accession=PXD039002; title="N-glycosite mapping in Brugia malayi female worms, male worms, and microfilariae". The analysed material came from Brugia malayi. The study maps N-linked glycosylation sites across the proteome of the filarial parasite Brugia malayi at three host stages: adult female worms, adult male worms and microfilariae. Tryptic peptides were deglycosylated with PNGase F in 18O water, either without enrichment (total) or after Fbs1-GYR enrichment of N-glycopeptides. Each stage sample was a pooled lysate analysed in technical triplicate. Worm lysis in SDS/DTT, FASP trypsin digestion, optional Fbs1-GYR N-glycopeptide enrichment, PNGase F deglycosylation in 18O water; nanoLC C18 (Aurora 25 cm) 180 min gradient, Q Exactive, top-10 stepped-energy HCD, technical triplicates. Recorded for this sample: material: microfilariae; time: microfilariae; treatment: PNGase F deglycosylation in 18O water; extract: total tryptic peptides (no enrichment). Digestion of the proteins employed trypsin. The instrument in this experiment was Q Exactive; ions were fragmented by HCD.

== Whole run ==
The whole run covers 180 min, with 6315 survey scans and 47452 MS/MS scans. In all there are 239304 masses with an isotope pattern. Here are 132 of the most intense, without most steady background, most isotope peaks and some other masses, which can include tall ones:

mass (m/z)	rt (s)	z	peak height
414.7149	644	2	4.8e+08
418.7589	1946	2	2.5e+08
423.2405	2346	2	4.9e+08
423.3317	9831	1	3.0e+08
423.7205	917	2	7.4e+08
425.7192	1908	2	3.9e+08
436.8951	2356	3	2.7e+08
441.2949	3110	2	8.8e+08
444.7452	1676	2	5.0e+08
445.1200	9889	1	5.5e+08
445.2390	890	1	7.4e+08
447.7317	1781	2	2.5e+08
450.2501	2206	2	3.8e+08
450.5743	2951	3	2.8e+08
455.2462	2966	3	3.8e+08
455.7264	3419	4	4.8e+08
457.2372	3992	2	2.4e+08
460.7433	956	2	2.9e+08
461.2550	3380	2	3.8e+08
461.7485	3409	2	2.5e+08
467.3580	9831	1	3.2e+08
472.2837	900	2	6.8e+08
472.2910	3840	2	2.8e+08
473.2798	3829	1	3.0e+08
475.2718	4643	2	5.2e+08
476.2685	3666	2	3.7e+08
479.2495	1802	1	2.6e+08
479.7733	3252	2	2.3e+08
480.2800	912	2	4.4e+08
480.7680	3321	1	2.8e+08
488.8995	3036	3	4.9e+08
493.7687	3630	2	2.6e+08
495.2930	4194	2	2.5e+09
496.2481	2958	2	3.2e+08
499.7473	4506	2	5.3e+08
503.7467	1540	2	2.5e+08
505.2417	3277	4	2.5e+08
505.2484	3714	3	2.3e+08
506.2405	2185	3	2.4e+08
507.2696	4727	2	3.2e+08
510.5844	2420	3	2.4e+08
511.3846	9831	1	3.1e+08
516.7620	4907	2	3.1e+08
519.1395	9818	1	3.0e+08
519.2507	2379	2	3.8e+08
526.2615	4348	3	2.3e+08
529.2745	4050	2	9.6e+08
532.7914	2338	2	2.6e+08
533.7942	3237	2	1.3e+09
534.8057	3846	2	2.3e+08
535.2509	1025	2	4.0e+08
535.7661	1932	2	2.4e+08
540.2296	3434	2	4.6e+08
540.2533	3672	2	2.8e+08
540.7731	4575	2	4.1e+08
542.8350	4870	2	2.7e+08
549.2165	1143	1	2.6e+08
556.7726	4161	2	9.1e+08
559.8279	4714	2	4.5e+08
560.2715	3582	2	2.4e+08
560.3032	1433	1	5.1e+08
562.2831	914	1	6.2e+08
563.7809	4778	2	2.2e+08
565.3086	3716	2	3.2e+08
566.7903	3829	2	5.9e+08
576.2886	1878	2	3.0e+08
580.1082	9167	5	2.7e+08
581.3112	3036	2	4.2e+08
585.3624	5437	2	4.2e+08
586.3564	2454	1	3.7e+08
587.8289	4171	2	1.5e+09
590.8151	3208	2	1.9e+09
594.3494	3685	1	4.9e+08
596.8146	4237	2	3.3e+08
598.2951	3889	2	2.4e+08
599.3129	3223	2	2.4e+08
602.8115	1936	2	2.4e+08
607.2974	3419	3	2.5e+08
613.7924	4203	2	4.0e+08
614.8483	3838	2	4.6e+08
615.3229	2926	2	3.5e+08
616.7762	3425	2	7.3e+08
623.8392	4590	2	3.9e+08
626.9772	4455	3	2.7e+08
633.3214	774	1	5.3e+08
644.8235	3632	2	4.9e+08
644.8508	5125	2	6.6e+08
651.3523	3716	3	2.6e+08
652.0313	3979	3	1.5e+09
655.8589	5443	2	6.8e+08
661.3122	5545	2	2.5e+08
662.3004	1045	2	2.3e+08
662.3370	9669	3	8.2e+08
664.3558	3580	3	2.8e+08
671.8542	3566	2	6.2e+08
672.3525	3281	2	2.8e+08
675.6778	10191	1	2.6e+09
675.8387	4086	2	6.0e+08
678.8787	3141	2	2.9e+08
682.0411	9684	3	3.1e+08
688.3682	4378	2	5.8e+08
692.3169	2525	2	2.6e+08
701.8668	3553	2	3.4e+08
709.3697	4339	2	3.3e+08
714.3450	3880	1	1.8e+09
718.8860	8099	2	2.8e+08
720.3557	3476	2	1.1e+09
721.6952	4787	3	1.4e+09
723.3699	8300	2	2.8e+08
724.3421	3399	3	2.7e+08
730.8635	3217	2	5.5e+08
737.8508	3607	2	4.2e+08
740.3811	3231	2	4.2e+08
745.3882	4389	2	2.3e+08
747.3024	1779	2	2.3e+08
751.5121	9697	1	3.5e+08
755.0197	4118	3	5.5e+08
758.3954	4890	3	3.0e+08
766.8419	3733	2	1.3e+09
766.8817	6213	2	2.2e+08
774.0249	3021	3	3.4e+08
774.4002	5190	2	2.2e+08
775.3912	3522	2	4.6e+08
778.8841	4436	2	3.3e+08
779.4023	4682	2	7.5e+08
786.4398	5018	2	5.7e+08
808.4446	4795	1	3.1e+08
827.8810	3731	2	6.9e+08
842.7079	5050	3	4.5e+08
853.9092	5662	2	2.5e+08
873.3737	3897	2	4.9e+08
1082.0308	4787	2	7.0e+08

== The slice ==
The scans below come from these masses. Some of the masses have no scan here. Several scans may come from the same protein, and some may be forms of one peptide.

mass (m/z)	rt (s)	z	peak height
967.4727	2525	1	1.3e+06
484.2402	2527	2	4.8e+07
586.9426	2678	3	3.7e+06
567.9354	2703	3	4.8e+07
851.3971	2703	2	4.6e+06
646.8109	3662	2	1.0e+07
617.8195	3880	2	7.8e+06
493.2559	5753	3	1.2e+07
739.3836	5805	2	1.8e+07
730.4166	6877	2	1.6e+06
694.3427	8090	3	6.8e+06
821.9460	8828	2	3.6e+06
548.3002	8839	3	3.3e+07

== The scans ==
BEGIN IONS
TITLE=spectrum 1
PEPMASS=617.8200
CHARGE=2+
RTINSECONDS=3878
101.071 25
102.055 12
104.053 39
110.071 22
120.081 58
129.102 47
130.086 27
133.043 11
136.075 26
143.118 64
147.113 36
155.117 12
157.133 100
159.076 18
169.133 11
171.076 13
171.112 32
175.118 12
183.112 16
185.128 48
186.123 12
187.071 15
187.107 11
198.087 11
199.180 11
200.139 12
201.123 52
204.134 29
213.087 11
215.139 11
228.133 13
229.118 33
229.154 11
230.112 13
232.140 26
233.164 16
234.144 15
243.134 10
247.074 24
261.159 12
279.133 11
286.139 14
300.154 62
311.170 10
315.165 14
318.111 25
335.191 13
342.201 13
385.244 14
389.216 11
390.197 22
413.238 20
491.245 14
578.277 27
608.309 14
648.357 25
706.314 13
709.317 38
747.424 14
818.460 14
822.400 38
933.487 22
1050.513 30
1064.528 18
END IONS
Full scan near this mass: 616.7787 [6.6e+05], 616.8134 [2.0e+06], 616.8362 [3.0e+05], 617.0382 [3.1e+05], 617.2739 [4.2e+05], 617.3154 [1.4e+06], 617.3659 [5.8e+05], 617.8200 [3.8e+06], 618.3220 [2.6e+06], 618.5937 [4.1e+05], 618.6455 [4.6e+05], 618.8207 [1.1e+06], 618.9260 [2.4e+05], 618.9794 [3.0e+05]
Rank 1: AVMDAVVDVTSK
P(correct): 99%
Lower-ranked matches: none
Source protein: Phosphoglycerate kinase (bma-pgk-1, A0A0H5S3P5)
Annotated peaks: 147.113 y1 +K, 234.144 y2 +S, 335.191 y3 +T, 648.357 y6 +VDV, 747.424 y7 +V, 818.460 y8 +A, 933.487 y9 +D, 1064.528 y10 +M, 171.112 b2 +AV, 129.102 y1-H2O, 130.086 y1-NH3, 143.118 a2, 286.139 internal-DAV, 318.111 internal-MDA, 413.238 internal-VVDV, 104.053 imm(M)

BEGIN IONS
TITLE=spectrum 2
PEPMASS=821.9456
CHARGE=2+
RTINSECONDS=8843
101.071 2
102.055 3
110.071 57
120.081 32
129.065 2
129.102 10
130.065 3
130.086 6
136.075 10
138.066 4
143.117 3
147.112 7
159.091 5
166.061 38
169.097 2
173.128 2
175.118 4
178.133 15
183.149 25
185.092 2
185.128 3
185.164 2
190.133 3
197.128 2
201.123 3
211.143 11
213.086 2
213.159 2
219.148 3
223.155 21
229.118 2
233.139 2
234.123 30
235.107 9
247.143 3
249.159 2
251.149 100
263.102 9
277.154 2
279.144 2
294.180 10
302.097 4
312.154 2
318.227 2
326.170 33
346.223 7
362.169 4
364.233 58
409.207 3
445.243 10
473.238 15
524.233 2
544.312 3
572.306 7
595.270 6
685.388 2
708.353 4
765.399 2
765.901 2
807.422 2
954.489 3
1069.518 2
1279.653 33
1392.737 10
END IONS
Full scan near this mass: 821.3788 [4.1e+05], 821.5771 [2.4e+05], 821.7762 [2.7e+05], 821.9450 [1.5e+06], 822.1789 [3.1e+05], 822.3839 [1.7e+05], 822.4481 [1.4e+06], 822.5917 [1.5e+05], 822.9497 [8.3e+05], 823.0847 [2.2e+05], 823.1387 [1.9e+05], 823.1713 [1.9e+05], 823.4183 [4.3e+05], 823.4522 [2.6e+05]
Rank 1: IHLPIDFVIADDFK
P(correct): 99%
Lower-ranked matches: none
Source protein: Phosphoglycerate kinase (bma-pgk-1, A0A0H5S3P5)
Annotated peaks: 147.112 y1 +K, 294.180 y2 +F, 409.207 y3 +D, 524.233 y4 +D, 595.270 y5 +A, 708.353 y6 +I, 807.422 y7 +V, 954.489 y8 +F, 1069.518 y9 +D, 1279.653 y11 +PI, 1392.737 y12 +L, 765.399 y13^2 +H, 251.149 b2 +IH, 364.233 b3 +L, 129.102 y1-H2O, 130.086 y1-NH3, 277.154 y2-NH3, 233.139 b2-H2O, 346.223 b3-H2O, 223.155 a2, 183.149 internal-LP-CO, 185.128 internal-IA, 185.164 internal-VI-CO, 201.123 internal-ID-CO, 211.143 internal-LP, 213.159 internal-VI, 219.148 internal-FV-CO, 229.118 internal-ID, 235.107 internal-DF-CO, 247.143 internal-FV, 263.102 internal-DF, 302.097 internal-ADD, 326.170 internal-PID, 362.169 internal-DFV, 473.238 internal-PIDF, 572.306 internal-PIDFV, 685.388 internal-PIDFVI, 110.071 imm(H), 120.081 imm(F), 765.901 y13^2+i

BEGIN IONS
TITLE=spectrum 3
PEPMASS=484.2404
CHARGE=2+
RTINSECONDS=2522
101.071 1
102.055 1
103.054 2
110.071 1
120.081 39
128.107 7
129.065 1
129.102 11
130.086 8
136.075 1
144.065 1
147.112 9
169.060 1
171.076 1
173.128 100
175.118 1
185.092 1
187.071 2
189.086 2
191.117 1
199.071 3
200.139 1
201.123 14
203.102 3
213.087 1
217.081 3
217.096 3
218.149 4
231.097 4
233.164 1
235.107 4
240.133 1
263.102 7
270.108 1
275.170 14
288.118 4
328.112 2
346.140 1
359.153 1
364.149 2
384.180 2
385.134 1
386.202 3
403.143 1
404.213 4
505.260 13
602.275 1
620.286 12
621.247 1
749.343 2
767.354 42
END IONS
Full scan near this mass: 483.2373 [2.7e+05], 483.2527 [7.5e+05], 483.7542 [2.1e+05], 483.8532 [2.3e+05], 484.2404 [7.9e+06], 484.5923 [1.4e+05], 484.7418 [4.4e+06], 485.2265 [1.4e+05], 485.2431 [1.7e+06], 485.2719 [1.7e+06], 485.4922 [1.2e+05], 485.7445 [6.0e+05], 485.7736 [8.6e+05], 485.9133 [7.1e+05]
Rank 1: SLFDTEGAK
P(correct): 99%
Lower-ranked matches: none
Source protein: Phosphoglycerate kinase (bma-pgk-1, A0A0H5S3P5)
Annotated peaks: 147.112 y1 +K, 218.149 y2 +A, 275.170 y3 +G, 404.213 y4 +E, 505.260 y5 +T, 620.286 y6 +D, 767.354 y7 +F, 384.180 y7^2, 201.123 b2 +SL, 129.102 y1-H2O, 130.086 y1-NH3, 200.139 y2-H2O, 386.202 y4-H2O, 602.275 y6-H2O, 749.343 y7-H2O, 173.128 a2, 101.071 internal-GA-CO, 129.065 internal-GA, 169.060 internal-EG-H2O, 187.071 internal-EG, 189.086 internal-DT-CO, 199.071 internal-DT-H2O, 203.102 internal-TE-CO, 213.087 internal-TE-H2O, 217.081 internal-DT, 231.097 internal-TE, 235.107 internal-FD-CO, 263.102 internal-FD, 270.108 internal-TEG-H2O, 288.118 internal-TEG, 346.140 internal-FDT-H2O, 359.153 internal-TEGA, 364.149 internal-FDT, 403.143 internal-DTEG, 102.055 imm(E), 120.081 imm(F)

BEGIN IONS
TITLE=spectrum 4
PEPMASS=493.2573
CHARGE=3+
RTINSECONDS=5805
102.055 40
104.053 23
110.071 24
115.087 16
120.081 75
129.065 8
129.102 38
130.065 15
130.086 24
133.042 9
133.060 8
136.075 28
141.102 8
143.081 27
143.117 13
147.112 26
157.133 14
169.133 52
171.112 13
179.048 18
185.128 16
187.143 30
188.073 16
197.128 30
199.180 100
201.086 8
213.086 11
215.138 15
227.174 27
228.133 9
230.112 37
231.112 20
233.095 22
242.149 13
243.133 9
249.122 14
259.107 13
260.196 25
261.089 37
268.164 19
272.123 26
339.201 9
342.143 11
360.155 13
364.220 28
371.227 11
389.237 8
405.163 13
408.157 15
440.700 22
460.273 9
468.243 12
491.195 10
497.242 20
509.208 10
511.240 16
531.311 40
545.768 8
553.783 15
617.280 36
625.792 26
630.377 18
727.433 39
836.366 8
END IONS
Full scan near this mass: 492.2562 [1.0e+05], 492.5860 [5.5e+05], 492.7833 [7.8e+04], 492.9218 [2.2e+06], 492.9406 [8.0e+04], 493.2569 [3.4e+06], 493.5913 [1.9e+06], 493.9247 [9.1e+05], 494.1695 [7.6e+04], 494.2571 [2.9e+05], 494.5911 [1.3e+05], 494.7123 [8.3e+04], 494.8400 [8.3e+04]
Rank 1: MEFTLEPVAAELK
P(correct): 99%
Lower-ranked matches: none
Source protein: Phosphoglycerate kinase (bma-pgk-1, A0A0H5S3P5)
Annotated peaks: 147.112 y1 +K, 260.196 y2 +L, 389.237 y3 +E, 460.273 y4 +A, 531.311 y5 +A, 630.377 y6 +V, 727.433 y7 +P, 364.220 y7^2, 261.089 b2 +ME, 408.157 b3 +F, 509.208 b4 +T, 129.102 y1-H2O, 130.086 y1-NH3, 371.227 y3-H2O, 491.195 b4-H2O, 233.095 a2, 242.149 internal-VAA, 268.164 internal-PVA, 272.123 internal-AAE, 339.201 internal-PVAA, 468.243 internal-PVAAE, 102.055 imm(E), 104.053 imm(M), 120.081 imm(F)

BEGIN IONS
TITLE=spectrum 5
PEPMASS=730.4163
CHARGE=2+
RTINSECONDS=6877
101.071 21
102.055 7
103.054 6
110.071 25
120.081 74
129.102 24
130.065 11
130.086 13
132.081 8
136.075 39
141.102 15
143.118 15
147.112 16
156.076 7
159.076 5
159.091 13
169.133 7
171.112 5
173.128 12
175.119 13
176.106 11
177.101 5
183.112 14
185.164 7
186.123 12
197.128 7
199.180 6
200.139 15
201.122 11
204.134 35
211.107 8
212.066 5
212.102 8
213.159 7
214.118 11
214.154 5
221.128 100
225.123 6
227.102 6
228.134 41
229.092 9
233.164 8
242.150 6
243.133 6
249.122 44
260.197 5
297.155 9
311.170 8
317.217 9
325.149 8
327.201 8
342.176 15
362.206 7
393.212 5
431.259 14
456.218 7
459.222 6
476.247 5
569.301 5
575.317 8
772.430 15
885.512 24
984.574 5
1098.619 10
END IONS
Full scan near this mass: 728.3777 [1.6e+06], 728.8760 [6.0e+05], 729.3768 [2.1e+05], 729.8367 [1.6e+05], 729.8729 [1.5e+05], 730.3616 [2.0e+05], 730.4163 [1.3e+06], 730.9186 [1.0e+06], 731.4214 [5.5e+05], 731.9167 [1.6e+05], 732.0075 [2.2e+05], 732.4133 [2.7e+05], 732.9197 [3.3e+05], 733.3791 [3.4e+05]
Rank 1: TFLNVINNINIGK
P(correct): 99%
Lower-ranked matches: none
Source protein: Phosphoglycerate kinase (bma-pgk-1, A0A0H5S3P5)
Annotated peaks: 147.112 y1 +K, 204.134 y2 +G, 317.217 y3 +I, 431.259 y4 +N, 772.430 y7 +NNI, 885.512 y8 +I, 984.574 y9 +V, 1098.619 y10 +N, 249.122 b2 +TF, 362.206 b3 +L, 476.247 b4 +N, 575.317 b5 +V, 129.102 y1-H2O, 130.086 y1-NH3, 186.123 y2-H2O, 459.222 b4-NH3, 221.128 a2, 143.118 internal-IG-CO, 171.112 internal-IG, 185.164 internal-VI-CO, 200.139 internal-LN-CO, 213.159 internal-VI, 214.118 internal-NV, 228.134 internal-LN, 229.092 internal-NN, 327.201 internal-LNV, 342.176 internal-INN, 456.218 internal-NNIN, 120.081 imm(F)

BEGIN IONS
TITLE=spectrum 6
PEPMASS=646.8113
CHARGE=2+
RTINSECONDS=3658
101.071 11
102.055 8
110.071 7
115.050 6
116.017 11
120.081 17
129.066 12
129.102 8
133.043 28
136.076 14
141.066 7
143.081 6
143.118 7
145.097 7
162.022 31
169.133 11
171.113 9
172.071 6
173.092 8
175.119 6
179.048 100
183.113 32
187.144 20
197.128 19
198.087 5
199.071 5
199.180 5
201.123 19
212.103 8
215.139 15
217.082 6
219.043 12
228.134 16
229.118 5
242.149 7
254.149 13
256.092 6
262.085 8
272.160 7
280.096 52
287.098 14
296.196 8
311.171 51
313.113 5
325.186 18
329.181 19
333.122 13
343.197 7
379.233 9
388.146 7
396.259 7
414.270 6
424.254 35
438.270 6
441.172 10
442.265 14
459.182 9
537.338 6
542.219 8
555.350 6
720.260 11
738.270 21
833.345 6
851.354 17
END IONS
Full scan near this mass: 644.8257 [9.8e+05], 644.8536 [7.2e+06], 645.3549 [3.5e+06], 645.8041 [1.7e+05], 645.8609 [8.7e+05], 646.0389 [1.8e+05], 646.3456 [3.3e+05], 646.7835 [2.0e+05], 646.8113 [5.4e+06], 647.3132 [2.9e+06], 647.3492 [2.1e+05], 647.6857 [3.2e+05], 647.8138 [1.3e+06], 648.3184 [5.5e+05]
Rank 1: GAVTIIGGGDTATC(+57.02)
P(correct): 99%
Lower-ranked matches: none
Source protein: Phosphoglycerate kinase (bma-pgk-1, A0A0H5S3P5)
Annotated peaks: 179.048 y1 +C(+57.02), 280.096 y2 +T, 738.270 y8, 851.354 y9 +I, 129.066 b2 +GA, 228.134 b3 +V, 329.181 b4 +T, 442.265 b5 +I, 555.350 b6 +I, 262.085 y2-H2O, 333.122 y3-H2O, 720.260 y8-H2O, 833.345 y9-H2O, 311.171 b4-H2O, 424.254 b5-H2O, 537.338 b6-H2O, 101.071 a2, 414.270 a5, 115.050 internal-GG, 143.118 internal-AV-CO, 145.097 internal-TA-CO, 171.113 internal-AV, 172.071 internal-GGG, 173.092 internal-TA, 183.113 internal-VT-H2O, 187.144 internal-TI-CO, 197.128 internal-TI-H2O, 199.071 internal-DT-H2O, 201.123 internal-VT, 215.139 internal-TI, 217.082 internal-DT, 254.149 internal-AVT-H2O, 272.160 internal-AVT, 287.098 internal-GGGD, 133.043 imm(C(cam))

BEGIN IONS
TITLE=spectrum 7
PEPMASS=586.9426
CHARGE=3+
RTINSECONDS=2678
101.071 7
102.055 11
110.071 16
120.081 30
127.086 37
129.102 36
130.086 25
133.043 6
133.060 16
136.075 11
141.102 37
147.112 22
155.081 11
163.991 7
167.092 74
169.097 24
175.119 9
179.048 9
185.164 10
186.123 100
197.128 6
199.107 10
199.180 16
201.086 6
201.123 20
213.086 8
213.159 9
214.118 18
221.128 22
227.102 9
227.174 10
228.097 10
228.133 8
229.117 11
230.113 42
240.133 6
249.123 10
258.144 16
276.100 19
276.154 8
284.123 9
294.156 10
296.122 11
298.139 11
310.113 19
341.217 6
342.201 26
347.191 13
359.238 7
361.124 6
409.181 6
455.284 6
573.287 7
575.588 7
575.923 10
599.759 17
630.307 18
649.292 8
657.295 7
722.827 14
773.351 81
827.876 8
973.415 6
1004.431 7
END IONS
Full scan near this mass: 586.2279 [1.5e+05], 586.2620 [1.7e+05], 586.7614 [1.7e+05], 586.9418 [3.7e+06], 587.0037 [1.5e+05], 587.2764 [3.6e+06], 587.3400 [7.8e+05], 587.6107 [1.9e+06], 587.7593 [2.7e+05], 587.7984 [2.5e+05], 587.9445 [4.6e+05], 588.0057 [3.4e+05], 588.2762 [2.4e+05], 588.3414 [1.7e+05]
Rank 1: NVTFVH(+57.02)DC(+57.02)VGPEAEK
P(correct): 75%
Lower-ranked matches: something unlisted, probability 25%
Source protein: Phosphoglycerate kinase (bma-pgk-1, A0A0H5S3P5), if the peptide is right
Annotated peaks: 147.112 y1 +K, 276.154 y2 +E, 347.191 y3 +A, 573.287 y5 +PE, 630.307 y6 +G, 1004.431 y9 +DC(+57.02)V, 599.759 y10^2 +H(+57.02), 649.292 y11^2 +V, 722.827 y12^2 +F, 773.351 y13^2 +T, 214.118 b2 +NV, 129.102 y1-H2O, 130.086 y1-NH3, 258.144 y2-H2O, 298.139 b3-NH3, 186.123 a2, 284.123 internal-GPE, 409.181 internal-VH(+57.02)D, 102.055 imm(E), 110.071 imm(H), 120.081 imm(F), 133.043 imm(C(cam))

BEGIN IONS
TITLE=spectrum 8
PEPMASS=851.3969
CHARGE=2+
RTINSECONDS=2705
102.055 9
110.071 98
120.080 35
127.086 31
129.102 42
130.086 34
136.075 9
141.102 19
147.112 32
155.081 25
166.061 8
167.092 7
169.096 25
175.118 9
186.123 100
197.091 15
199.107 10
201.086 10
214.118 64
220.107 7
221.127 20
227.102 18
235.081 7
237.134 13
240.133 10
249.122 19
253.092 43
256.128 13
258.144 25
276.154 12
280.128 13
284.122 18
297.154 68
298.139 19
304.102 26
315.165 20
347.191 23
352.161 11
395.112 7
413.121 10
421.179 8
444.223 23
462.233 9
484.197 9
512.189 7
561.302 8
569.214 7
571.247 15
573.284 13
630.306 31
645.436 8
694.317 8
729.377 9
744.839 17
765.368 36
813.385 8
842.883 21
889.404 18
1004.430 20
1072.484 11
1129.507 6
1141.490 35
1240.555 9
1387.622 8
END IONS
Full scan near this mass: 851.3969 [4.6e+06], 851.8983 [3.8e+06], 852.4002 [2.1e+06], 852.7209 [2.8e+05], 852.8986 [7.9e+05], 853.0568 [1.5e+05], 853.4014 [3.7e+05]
Rank 1: NVTFVHDC(+57.02)VGPEAEK
P(correct): 99%
Lower-ranked matches: none
Source protein: Phosphoglycerate kinase (bma-pgk-1, A0A0H5S3P5)
Annotated peaks: 147.112 y1 +K, 276.154 y2 +E, 347.191 y3 +A, 573.284 y5 +PE, 630.306 y6 +G, 729.377 y7 +V, 889.404 y8 +C(+57.02), 1004.430 y9 +D, 1141.490 y10 +H, 571.247 y10^2, 1240.555 y11 +V, 1387.622 y12 +F, 694.317 y12^2, 744.839 y13^2 +T, 214.118 b2 +NV, 315.165 b3 +T, 462.233 b4 +F, 561.302 b5 +V, 813.385 b7 +HD, 1072.484 b9 +C(+57.02)V, 1129.507 b10 +G, 129.102 y1-H2O, 130.086 y1-NH3, 258.144 y2-H2O, 197.091 b2-NH3, 297.154 b3-H2O, 298.139 b3-NH3, 444.223 b4-H2O, 186.123 a2, 842.883 precursor-NH3^2, 127.086 internal-GP-CO, 155.081 internal-GP, 199.107 internal-PE-CO, 201.086 internal-EA, 221.127 internal-TF-CO, 227.102 internal-PE, 237.134 internal-VH, 249.122 internal-TF, 253.092 internal-HD, 284.122 internal-GPE, 352.161 internal-VHD, 413.121 internal-HDC(+57.02), 512.189 internal-VHDC(+57.02), 102.055 imm(E), 110.071 imm(H), 120.080 imm(F)

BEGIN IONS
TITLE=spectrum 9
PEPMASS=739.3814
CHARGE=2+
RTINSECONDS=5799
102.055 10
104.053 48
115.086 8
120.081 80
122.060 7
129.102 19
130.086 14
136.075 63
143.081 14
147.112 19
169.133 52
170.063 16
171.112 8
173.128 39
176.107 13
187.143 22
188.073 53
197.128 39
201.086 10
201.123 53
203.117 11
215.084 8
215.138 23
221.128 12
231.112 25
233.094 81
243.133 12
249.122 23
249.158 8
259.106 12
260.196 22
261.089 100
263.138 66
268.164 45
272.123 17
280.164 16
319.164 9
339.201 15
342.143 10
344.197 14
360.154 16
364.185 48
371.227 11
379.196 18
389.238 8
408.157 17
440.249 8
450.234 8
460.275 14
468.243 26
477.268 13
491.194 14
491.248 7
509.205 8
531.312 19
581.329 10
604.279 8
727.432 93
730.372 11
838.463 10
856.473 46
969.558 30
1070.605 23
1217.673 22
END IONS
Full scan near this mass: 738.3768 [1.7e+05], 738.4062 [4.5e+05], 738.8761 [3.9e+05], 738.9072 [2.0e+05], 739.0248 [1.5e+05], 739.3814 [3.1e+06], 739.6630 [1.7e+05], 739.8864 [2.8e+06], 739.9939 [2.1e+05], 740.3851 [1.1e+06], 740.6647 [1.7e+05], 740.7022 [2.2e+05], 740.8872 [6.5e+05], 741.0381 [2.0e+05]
The same neutral mass as scan 4, in a different charge state and at about the same time. Recurring here: that scan's b3, b4, y1, y2, y3, y4, y5 and y7.
Rank 1: MEFTLEPVAAELK
P(correct): 99%
Lower-ranked matches: none
Source protein: Phosphoglycerate kinase (bma-pgk-1, A0A0H5S3P5)
Annotated peaks: 147.112 y1 +K, 260.196 y2 +L, 389.238 y3 +E, 460.275 y4 +A, 531.312 y5 +A, 727.432 y7 +PV, 856.473 y8 +E, 969.558 y9 +L, 1070.605 y10 +T, 1217.673 y11 +F, 261.089 b2 +ME, 408.157 b3 +F, 509.205 b4 +T, 129.102 y1-H2O, 130.086 y1-NH3, 371.227 y3-H2O, 838.463 y8-H2O, 491.194 b4-H2O, 604.279 b5-H2O, 233.094 a2, 730.372 precursor-H2O^2, 115.086 internal-AA-CO, 143.081 internal-AA, 169.133 internal-PV-CO, 171.112 internal-VA, 187.143 internal-TL-CO, 197.128 internal-PV, 201.086 internal-AE, 215.138 internal-TL, 221.128 internal-FT-CO, 231.112 internal-FT-H2O, 243.133 internal-LE, 249.122 internal-FT, 268.164 internal-PVA, 272.123 internal-AAE, 339.201 internal-PVAA, 468.243 internal-PVAAE, 491.248 internal-EFTL, 581.329 internal-PVAAEL, 102.055 imm(E), 104.053 imm(M), 120.081 imm(F)

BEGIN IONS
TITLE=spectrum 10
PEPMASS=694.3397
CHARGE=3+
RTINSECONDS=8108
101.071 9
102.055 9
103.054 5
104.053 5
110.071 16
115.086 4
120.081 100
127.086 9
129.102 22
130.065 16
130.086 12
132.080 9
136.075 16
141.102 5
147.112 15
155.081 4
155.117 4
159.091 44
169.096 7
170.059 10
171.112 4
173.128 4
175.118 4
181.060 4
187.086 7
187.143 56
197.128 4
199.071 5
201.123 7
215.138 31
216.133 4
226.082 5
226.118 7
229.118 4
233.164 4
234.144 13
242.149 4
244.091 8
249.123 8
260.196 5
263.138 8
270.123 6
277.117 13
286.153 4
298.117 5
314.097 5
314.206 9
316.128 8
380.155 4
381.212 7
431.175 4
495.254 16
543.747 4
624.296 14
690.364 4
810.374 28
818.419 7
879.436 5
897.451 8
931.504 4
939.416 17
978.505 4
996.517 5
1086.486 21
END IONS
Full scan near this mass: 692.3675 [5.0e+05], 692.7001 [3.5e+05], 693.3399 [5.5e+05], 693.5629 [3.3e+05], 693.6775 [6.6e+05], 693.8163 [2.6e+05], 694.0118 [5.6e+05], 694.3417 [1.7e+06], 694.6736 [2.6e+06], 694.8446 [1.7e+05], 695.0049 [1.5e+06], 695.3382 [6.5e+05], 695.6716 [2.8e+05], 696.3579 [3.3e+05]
Rank 1: TIVWNGPAGVFEWENFSK
P(correct): 99%
Lower-ranked matches: none
Source protein: Phosphoglycerate kinase (bma-pgk-1, A0A0H5S3P5)
Annotated peaks: 147.112 y1 +K, 234.144 y2 +S, 381.212 y3 +F, 495.254 y4 +N, 624.296 y5 +E, 810.374 y6 +W, 939.416 y7 +E, 1086.486 y8 +F, 543.747 y8^2, 215.138 b2 +TI, 314.206 b3 +V, 129.102 y1-H2O, 130.086 y1-NH3, 216.133 y2-H2O, 197.128 b2-H2O, 879.436 b9-NH3, 978.505 b10-NH3, 187.143 a2, 127.086 internal-GP-CO, 141.102 internal-PA-CO, 155.081 internal-GP, 169.096 internal-PA, 226.082 internal-EN-H2O, 226.118 internal-GPA, 244.091 internal-EN, 249.123 internal-FE-CO, 277.117 internal-FE, 286.153 internal-VW, 298.117 internal-EW-H2O, 316.128 internal-EW, 102.055 imm(E), 120.081 imm(F), 159.091 imm(W)

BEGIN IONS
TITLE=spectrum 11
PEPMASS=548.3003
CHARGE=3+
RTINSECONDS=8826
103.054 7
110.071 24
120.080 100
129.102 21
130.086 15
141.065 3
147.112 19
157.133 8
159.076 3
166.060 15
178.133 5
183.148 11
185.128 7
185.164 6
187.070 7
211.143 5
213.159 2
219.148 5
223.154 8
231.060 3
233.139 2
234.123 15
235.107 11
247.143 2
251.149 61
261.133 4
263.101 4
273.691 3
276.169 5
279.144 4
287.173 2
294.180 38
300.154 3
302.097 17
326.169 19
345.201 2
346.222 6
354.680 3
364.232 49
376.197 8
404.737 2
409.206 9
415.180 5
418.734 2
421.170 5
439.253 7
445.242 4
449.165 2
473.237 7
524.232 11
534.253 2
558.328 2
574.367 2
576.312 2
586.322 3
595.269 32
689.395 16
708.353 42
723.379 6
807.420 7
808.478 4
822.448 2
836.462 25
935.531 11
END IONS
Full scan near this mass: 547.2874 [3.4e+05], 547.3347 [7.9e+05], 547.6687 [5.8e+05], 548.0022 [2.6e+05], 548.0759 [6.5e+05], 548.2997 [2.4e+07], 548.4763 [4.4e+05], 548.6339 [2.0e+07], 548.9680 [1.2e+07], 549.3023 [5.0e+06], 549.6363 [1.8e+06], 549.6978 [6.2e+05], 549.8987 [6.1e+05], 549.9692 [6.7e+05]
The same neutral mass as scan 2, at another charge and at about the same time. Recurring here: that scan's b3, y1, y2, y3, y4, y5, y6 and y7.
Rank 1: IHLPIDFVIADDFK
P(correct): 99%
Lower-ranked matches: none
Source protein: Phosphoglycerate kinase (bma-pgk-1, A0A0H5S3P5)
Annotated peaks: 147.112 y1 +K, 294.180 y2 +F, 409.206 y3 +D, 524.232 y4 +D, 595.269 y5 +A, 708.353 y6 +I, 354.680 y6^2, 807.420 y7 +V, 251.149 b2 +IH, 364.232 b3 +L, 574.367 b5 +PI, 689.395 b6 +D, 345.201 b6^2, 836.462 b7 +F, 418.734 b7^2, 935.531 b8 +V, 129.102 y1-H2O, 130.086 y1-NH3, 276.169 y2-H2O, 233.139 b2-H2O, 346.222 b3-H2O, 223.154 a2, 157.133 internal-IA-CO, 159.076 internal-AD-CO, 183.148 internal-LP-CO, 185.128 internal-IA, 185.164 internal-VI-CO, 187.070 internal-AD, 211.143 internal-LP, 213.159 internal-VI, 219.148 internal-FV-CO, 231.060 internal-DD, 235.107 internal-DF-CO, 247.143 internal-FV, 263.101 internal-DF, 300.154 internal-IAD, 302.097 internal-ADD, 326.169 internal-PID, 415.180 internal-IADD, 439.253 internal-LPID, 449.165 internal-ADDF, 473.237 internal-PIDF, 110.071 imm(H), 120.080 imm(F)

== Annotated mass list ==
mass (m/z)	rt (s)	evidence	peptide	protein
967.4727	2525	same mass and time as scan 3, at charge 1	SLFDTEGAK	bma-pgk-1
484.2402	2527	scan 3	SLFDTEGAK	bma-pgk-1
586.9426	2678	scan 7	NVTFVH(+57.02)DC(+57.02)VGPEAEK (uncertain)	bma-pgk-1, if the peptide is right
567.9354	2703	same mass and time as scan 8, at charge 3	NVTFVHDC(+57.02)VGPEAEK	bma-pgk-1
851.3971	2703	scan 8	NVTFVHDC(+57.02)VGPEAEK	bma-pgk-1
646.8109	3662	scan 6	GAVTIIGGGDTATC(+57.02)	bma-pgk-1
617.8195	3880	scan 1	AVMDAVVDVTSK	bma-pgk-1
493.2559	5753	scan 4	MEFTLEPVAAELK	bma-pgk-1
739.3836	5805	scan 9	MEFTLEPVAAELK	bma-pgk-1
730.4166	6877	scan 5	TFLNVINNINIGK	bma-pgk-1
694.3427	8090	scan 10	TIVWNGPAGVFEWENFSK	bma-pgk-1
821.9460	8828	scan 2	IHLPIDFVIADDFK	bma-pgk-1
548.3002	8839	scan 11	IHLPIDFVIADDFK	bma-pgk-1

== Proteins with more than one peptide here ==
- Scans 1, 2, 3, 4, 5, 6, 8, 9, 10 and 11: 8 peptides of Phosphoglycerate kinase (bma-pgk-1, A0A0H5S3P5). These scans cover residues 72-84, 90-104, 241-262, 278-291, 331-348 and 352-377 of its 415 residues. Scan 7 may belong here too.